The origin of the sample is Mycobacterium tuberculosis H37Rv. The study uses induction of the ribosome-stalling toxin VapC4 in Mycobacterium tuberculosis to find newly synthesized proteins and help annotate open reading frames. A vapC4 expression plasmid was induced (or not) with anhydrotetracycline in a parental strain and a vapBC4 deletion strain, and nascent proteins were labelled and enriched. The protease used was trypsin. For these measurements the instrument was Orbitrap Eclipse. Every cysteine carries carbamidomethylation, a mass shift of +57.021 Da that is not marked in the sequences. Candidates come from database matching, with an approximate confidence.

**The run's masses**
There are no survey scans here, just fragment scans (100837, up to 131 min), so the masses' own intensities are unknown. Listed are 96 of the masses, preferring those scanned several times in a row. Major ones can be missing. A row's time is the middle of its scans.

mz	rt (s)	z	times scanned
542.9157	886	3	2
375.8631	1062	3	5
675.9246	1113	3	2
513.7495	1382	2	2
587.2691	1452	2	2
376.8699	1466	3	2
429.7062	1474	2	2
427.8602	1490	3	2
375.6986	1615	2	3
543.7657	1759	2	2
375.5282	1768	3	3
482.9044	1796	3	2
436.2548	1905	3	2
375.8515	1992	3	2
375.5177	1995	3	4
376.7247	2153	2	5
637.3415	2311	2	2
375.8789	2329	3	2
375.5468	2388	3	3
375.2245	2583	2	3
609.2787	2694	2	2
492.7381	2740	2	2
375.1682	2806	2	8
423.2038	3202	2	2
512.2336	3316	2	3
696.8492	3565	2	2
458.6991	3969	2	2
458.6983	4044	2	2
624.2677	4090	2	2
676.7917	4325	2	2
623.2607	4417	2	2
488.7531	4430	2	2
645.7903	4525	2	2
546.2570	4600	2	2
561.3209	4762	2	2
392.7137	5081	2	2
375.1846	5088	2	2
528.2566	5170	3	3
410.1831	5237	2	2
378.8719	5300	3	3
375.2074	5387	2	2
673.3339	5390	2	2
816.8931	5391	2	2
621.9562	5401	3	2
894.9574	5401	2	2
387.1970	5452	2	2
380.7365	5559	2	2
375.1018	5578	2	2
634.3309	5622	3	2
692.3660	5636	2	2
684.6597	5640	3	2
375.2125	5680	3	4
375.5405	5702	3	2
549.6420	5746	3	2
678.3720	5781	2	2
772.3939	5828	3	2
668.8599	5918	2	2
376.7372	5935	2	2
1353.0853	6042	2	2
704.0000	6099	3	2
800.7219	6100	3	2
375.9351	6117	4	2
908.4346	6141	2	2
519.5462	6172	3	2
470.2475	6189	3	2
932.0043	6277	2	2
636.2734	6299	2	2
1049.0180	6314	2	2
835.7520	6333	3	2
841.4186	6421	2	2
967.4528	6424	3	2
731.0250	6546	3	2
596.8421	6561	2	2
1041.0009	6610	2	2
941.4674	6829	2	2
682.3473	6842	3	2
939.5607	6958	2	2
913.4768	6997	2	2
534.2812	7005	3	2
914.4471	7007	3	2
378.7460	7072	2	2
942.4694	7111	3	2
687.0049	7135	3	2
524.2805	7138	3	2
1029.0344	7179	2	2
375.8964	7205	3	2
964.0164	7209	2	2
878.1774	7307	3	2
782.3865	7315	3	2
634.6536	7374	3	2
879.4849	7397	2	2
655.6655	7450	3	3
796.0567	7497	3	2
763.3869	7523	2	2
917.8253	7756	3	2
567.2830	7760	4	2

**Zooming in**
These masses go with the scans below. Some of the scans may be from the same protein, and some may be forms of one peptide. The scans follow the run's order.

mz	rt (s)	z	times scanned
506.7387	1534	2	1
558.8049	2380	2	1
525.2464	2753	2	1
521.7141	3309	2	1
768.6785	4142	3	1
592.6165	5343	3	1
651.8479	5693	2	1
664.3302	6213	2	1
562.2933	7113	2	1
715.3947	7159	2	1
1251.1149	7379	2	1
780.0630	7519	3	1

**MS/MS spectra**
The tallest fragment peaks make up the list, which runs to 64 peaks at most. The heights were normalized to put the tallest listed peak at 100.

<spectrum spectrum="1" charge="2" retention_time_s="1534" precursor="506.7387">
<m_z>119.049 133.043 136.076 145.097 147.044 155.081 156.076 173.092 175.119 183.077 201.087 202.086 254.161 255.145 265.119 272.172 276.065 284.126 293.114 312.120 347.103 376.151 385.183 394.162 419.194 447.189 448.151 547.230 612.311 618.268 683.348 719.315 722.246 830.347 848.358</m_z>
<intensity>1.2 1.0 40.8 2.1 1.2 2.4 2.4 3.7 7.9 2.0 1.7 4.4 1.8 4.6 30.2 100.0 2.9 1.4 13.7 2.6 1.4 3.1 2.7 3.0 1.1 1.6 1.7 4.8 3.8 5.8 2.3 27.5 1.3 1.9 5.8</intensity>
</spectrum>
Explained peaks: no assignments
Top candidate: unassigned
Part of the spectrum fits: YETACDPR, charge 2, m/z 506.21; its peaks: y1 at 175.119 | y2 at 272.172 | b2 at 293.114 | b3 at 394.162 | y4 at 547.230 | y5 at 618.268 | y6 at 719.315 | y7 at 848.358

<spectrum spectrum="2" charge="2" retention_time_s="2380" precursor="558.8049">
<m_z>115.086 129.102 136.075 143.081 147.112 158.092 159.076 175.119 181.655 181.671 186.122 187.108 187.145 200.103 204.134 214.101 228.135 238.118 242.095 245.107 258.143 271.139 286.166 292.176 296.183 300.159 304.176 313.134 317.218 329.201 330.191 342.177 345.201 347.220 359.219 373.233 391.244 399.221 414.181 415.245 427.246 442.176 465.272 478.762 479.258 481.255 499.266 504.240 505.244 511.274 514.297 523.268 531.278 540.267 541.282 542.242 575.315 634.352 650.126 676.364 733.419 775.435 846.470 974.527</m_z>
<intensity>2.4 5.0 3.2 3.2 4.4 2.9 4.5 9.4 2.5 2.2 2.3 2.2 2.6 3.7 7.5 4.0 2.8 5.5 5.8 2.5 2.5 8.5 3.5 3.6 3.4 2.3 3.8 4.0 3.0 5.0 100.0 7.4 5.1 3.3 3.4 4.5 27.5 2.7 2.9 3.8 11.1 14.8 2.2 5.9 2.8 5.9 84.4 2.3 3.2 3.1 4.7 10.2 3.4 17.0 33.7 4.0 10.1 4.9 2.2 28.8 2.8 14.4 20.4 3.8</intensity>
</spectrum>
Explained peaks: y1 at 175.119 | y5 at 575.315 | y6 at 676.364 | y7 at 775.435 | y8 at 846.470 | y9 at 974.527 | b2 at 143.081 | b3 at 271.139 | b4 at 342.177 | y1-17 at 158.092 | y9-18^2+ at 478.762 | y9-17^2+ at 479.258 | a2 at 115.086 | int(VTG) at 258.143
Top candidate: AAQAVTGETLR
ID confidence: 99%
Next best: none found

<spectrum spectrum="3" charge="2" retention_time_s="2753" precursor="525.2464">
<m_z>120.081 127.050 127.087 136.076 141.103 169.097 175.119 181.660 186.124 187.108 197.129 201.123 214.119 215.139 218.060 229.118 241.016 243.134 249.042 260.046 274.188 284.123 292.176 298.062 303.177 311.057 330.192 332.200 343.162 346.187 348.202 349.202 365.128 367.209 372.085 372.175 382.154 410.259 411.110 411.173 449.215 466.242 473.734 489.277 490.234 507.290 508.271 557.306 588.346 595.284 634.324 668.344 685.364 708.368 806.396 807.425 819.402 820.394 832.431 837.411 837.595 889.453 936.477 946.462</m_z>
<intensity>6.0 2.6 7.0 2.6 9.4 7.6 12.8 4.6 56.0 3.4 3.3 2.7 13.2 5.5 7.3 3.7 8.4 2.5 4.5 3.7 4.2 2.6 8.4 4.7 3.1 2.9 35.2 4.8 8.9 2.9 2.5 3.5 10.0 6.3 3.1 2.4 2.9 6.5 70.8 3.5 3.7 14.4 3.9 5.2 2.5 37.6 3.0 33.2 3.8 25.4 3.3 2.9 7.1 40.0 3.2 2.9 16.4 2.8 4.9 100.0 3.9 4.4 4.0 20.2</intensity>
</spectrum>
Explained peaks: y1 at 175.119 | y2 at 274.188 | y5 at 557.306 | y6 at 685.364 | y7 at 832.431 | y8 at 889.453 | b2 at 218.060 | b3 at 365.128 | y6-17 at 668.344 | imm(F) at 120.081
Top candidate: CGFQPGEVR
ID confidence: 90%
Next best: none found
Likely co-fragmented peptide: NVEIEYQR, charge 2, m/z 525.77; its peaks: b2 at 214.119 | y2 at 303.177 | b3 at 343.162 | y3 at 466.242 | y4 at 595.284 | y5 at 708.368 | y6 at 837.411 | y7 at 936.477

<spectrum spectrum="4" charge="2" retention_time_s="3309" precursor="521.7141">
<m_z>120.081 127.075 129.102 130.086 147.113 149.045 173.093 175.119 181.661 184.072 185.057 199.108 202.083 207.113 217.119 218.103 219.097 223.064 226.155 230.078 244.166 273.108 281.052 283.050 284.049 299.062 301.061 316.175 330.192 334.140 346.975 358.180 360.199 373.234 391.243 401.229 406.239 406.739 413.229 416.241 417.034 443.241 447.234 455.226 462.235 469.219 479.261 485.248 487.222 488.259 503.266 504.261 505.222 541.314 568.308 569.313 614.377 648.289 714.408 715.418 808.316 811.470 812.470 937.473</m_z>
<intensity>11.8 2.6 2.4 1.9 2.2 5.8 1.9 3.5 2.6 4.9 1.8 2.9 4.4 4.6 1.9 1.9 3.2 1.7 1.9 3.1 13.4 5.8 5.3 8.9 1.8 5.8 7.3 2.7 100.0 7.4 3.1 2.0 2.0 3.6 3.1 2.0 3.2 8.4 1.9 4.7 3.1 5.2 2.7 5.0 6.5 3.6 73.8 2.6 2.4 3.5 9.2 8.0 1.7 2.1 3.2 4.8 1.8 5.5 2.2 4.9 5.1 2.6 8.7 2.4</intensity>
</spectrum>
Explained peaks: y1 at 175.119 | y4 at 360.199 | y6 at 488.259 | y7 at 648.289 | y8 at 808.316 | a2 at 207.113 | imm(F) at 120.081
Top candidate: SFCCGAGGAR
ID confidence: 90%
Next best: none found

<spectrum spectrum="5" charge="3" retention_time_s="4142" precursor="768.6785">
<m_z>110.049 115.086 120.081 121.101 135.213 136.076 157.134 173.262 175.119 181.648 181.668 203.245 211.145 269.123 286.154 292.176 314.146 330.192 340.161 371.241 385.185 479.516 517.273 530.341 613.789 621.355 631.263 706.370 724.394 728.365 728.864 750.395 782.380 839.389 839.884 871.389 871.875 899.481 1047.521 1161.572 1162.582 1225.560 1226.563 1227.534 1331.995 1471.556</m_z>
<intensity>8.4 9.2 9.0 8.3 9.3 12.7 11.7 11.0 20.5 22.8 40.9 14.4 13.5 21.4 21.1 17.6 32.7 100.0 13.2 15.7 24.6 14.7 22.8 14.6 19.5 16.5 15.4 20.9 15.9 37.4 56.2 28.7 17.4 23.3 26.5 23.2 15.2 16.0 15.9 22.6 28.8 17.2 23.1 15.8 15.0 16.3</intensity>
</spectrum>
Explained peaks: no assignments
Top candidate: no reliable match

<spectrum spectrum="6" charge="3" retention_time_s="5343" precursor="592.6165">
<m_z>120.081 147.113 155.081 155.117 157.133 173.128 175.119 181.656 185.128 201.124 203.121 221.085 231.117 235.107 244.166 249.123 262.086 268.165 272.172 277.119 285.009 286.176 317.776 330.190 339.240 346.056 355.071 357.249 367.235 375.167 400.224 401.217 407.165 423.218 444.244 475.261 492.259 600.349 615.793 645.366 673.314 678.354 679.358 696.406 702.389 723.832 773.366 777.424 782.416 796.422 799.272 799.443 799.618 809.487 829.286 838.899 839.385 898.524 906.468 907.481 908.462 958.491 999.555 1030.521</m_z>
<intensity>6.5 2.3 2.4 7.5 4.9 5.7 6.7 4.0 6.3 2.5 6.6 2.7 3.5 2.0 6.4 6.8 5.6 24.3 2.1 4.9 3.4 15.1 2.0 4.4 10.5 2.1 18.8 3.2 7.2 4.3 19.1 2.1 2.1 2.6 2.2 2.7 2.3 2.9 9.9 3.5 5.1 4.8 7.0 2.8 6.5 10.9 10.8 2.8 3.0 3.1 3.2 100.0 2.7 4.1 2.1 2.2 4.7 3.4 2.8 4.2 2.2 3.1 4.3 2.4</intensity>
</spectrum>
Explained peaks: y1 at 175.119 | y7^2+ at 423.218 | y11^2+ at 615.793 | y12^2+ at 673.314 | y13^2+ at 723.832 | y14^2+ at 773.366 | y15^2+ at 838.899 | b2 at 231.117 | b3 at 330.190 | a2 at 203.121
Top candidate: VMVTDGVNDRQEEAGR
ID confidence: 90%
Next best: none found
Likely co-fragmented peptide: M[Oxidation]NIIANPGIPK, charge 2, m/z 592.33; its peaks: y1 at 147.113 | y2 at 244.166 | b2 at 262.086 | y3 at 357.249 | b3 at 375.167 | y7 at 696.406 | y8 at 809.487

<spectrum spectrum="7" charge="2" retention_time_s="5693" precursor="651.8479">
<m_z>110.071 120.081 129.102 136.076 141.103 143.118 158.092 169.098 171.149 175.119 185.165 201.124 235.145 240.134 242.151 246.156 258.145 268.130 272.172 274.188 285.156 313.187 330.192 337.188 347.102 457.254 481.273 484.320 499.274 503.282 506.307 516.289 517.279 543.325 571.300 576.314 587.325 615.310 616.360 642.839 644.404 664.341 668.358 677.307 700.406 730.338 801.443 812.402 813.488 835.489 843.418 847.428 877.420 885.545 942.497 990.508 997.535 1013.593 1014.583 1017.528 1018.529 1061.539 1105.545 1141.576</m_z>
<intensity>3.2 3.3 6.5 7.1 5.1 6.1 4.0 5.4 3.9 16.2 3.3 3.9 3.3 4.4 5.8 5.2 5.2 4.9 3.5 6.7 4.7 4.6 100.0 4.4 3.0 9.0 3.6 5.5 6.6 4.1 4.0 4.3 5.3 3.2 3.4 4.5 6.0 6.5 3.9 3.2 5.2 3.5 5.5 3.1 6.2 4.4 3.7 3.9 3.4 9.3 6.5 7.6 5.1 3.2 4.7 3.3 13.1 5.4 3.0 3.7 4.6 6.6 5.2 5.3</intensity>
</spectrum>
Explained peaks: y1 at 175.119 | y2 at 246.156 | y6 at 677.307 | y8 at 877.420 | y9 at 990.508 | y10 at 1061.539 | b2 at 242.151 | b3 at 313.187 | y1-17 at 158.092 | p-18^2+ at 642.839
Top candidate: IQAISLGCVDAR
ID confidence: 90%
Next best: none found

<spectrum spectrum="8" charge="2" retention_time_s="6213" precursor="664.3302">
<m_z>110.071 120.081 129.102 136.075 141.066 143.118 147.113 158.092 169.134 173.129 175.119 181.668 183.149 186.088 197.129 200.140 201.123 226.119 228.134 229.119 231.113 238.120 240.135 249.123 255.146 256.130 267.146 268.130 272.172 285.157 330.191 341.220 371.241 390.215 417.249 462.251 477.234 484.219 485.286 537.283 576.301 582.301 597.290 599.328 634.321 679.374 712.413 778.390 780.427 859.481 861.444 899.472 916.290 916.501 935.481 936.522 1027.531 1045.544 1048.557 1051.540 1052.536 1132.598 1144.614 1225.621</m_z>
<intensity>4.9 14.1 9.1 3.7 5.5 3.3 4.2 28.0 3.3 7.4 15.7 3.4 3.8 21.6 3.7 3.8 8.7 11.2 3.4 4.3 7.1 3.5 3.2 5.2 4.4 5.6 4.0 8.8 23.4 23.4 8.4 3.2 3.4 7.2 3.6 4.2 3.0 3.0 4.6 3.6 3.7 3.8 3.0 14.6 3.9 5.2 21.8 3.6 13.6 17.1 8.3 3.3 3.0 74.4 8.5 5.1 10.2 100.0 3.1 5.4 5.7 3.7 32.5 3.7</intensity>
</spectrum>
Explained peaks: y1 at 175.119 | y3 at 417.249 | y5 at 679.374 | y6 at 780.427 | y8 at 936.522 | y9 at 1051.540 | y1-17 at 158.092 | a2 at 249.123 | imm(F) at 120.081 | imm(Y) at 136.075 | y9 M+1 at 1052.536
Top candidate: EFDGVTYVLER
ID confidence: 99%
Next best: none found

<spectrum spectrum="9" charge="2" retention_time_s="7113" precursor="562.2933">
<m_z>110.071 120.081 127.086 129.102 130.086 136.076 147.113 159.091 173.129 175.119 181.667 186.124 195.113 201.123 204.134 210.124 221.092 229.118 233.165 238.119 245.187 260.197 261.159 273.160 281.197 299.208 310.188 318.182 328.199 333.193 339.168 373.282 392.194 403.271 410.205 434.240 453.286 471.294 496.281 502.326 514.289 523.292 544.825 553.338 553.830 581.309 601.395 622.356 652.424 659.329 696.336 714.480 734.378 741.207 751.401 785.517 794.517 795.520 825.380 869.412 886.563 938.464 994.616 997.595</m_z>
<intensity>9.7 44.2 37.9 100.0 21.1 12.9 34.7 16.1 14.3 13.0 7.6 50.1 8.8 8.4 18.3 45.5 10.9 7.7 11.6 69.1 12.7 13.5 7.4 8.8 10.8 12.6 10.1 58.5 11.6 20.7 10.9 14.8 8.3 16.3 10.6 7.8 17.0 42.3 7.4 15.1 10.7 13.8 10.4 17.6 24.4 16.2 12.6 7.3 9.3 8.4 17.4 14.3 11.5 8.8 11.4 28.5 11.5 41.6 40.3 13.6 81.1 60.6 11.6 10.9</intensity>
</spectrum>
Explained peaks: y1 at 147.113 | y2 at 333.193 | y3 at 434.240 | y4 at 581.309 | y5 at 696.336 | y6 at 825.380 | y7 at 938.464 | b2 at 186.124 | b3 at 299.208 | y1-18 at 129.102 | y1-17 at 130.086 | b3-18 at 281.197 | imm(F) at 120.081 | imm(W) at 159.091
Top candidate: GKIEDFTWK
ID confidence: 99%
Next best: none found

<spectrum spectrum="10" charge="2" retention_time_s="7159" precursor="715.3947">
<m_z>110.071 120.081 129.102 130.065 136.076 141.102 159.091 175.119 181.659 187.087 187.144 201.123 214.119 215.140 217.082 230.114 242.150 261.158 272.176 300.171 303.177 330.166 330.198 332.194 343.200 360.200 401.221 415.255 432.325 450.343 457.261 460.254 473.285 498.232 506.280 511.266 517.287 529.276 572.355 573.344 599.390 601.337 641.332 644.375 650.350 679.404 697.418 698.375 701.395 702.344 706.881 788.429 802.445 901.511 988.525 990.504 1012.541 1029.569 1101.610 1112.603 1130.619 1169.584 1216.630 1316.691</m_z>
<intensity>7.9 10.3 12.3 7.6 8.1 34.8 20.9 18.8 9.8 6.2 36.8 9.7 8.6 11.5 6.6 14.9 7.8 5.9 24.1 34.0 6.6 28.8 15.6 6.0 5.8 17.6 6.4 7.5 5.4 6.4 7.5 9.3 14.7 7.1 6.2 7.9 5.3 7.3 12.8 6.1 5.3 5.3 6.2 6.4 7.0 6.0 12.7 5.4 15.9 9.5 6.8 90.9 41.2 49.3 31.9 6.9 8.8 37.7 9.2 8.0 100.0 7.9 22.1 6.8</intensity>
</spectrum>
Explained peaks: y1 at 175.119 | y2 at 303.177 | y3 at 360.200 | y4 at 473.285 | y5 at 572.355 | y6 at 701.395 | y7 at 788.429 | y8 at 901.511 | y9 at 1029.569 | y10 at 1130.619 | y11 at 1316.691 | b2 at 300.171 | b3 at 401.221 | b4 at 529.276 | y9-17 at 1012.541 | y9-18^2+ at 506.280 | y10-18 at 1112.603 | b4-18 at 511.266 | a2 at 272.176 | p-17^2+ at 706.881 | int(IS) at 201.123 | int(SE) at 217.082 | int(TQ) at 230.114 | int(QI) at 242.150 | int(TQI) at 343.200 | imm(W) at 159.091
Top candidate: IWTQISEVLGQR
ID confidence: 99%
Next best: none found
Likely co-fragmented peptide: TLDLWSAALQANK, charge 2, m/z 715.89; its peaks: b2 at 215.140 | y2 at 261.158 | b3 at 330.166 | y3 at 332.194 | y4 at 460.254 | y6 at 644.375 | y8 at 802.445 | y9 at 988.525 | y10 at 1101.610 | y11 at 1216.630

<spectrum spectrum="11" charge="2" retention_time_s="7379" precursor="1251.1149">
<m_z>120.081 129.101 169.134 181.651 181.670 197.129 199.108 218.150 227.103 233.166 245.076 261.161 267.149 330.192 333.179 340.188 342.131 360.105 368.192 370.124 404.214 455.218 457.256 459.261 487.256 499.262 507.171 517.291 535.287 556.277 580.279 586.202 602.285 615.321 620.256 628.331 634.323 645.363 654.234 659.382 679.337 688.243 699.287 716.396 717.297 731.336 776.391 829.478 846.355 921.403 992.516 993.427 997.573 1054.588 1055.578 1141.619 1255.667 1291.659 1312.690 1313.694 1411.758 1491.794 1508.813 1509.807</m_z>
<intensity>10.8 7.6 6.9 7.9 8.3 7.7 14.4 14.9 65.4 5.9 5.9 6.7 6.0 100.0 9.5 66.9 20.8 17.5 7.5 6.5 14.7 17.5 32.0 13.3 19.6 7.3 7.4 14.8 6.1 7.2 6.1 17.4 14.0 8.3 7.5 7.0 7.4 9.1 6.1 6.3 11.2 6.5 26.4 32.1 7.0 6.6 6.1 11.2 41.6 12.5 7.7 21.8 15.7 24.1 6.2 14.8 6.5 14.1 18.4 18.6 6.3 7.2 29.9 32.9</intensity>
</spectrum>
Explained peaks: y2 at 218.150 | y3 at 333.179 | y4 at 404.214 | y5 at 517.291 | y6 at 645.363 | y7 at 716.396 | y8 at 829.478 | y10 at 997.573 | y11 at 1054.588 | y12 at 1141.619 | y13 at 1255.667 | y13^2+ at 628.331 | y14 at 1312.690 | y15 at 1411.758 | y16 at 1508.813 | b2 at 245.076 | b3 at 360.105 | b5 at 586.202 | b6 at 699.287 | b7 at 846.355 | b8 at 993.427 | y1-18 at 129.101 | y16-17 at 1491.794 | int(PEL) at 340.188 | int(EDP) at 342.131 | int(PVGN) at 368.192 | int(DPEL) at 455.218 | int(PELF) at 487.256 | int(PELFF) at 634.323 | imm(F) at 120.081 | y14 M+1 at 1313.694 | y16 M+1 at 1509.807
Top candidate: DEDPELFFPVGNSGPALAQIADAK
ID confidence: 99%
Next best: none found

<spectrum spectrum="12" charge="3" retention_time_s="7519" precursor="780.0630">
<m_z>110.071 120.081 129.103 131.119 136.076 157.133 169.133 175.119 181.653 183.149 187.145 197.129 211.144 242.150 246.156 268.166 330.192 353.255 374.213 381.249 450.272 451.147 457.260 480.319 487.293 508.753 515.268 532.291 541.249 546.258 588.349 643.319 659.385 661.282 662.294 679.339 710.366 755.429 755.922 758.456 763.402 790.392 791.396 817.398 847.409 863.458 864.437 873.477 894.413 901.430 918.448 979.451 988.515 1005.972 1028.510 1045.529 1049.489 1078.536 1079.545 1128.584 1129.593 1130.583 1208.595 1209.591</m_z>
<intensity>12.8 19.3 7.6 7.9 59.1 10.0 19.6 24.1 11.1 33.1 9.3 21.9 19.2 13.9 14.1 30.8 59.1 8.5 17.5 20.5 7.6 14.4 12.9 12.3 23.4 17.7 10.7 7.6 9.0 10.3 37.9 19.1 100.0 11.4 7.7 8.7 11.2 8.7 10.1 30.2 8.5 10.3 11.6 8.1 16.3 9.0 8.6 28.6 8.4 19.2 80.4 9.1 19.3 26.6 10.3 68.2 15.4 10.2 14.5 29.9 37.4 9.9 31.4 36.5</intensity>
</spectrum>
Explained peaks: no assignments
Top candidate: no confident match
Part of the spectrum fits: TLYHQFGAPLYGDDVATLQAR, charge 3, m/z 779.39; its peaks: y1 at 175.119 | y2 at 246.156 | y3 at 374.213 | y5 at 588.349 | b5 at 643.319 | y6 at 659.385 | y7 at 758.456 | b6 at 790.392 | b7 at 847.409 | y8 at 873.477 | b8 at 918.448 | y10 at 1045.529 | b10 at 1128.584 | y11 at 1208.595

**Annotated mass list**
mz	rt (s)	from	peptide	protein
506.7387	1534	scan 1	no label	-
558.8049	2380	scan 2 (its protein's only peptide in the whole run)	AAQAVTGETLR	vapB17 (rests on one peptide)
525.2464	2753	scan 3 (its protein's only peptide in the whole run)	CGFQPGEVR	Conserved membrane protein (O06583) (rests on one peptide)
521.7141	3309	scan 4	SFCCGAGGAR	Probable iron-sulfur-binding reductase (O33268)
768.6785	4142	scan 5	no label	-
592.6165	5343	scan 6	VMVTDGVNDRQEEAGR	Probable iron-sulfur-binding reductase (O33268)
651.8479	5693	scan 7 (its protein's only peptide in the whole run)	IQAISLGCVDAR	tilS (rests on one peptide)
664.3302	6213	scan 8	EFDGVTYVLER	scoA
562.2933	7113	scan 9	GKIEDFTWK	Probable iron-sulfur-binding reductase (O33268)
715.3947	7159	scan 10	IWTQISEVLGQR	Probable iron-sulfur-binding reductase (O33268)
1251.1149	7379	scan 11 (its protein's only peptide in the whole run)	DEDPELFFPVGNSGPALAQIADAK	whiB1 (rests on one peptide)
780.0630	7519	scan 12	no label	-

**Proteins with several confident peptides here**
- Scans 4, 6, 9 and 10: 4 peptides of Probable iron-sulfur-binding reductase (Rv0338c, O33268). These scans cover residues 51-62, 279-287, 646-655 and 691-706 of its 882 residues.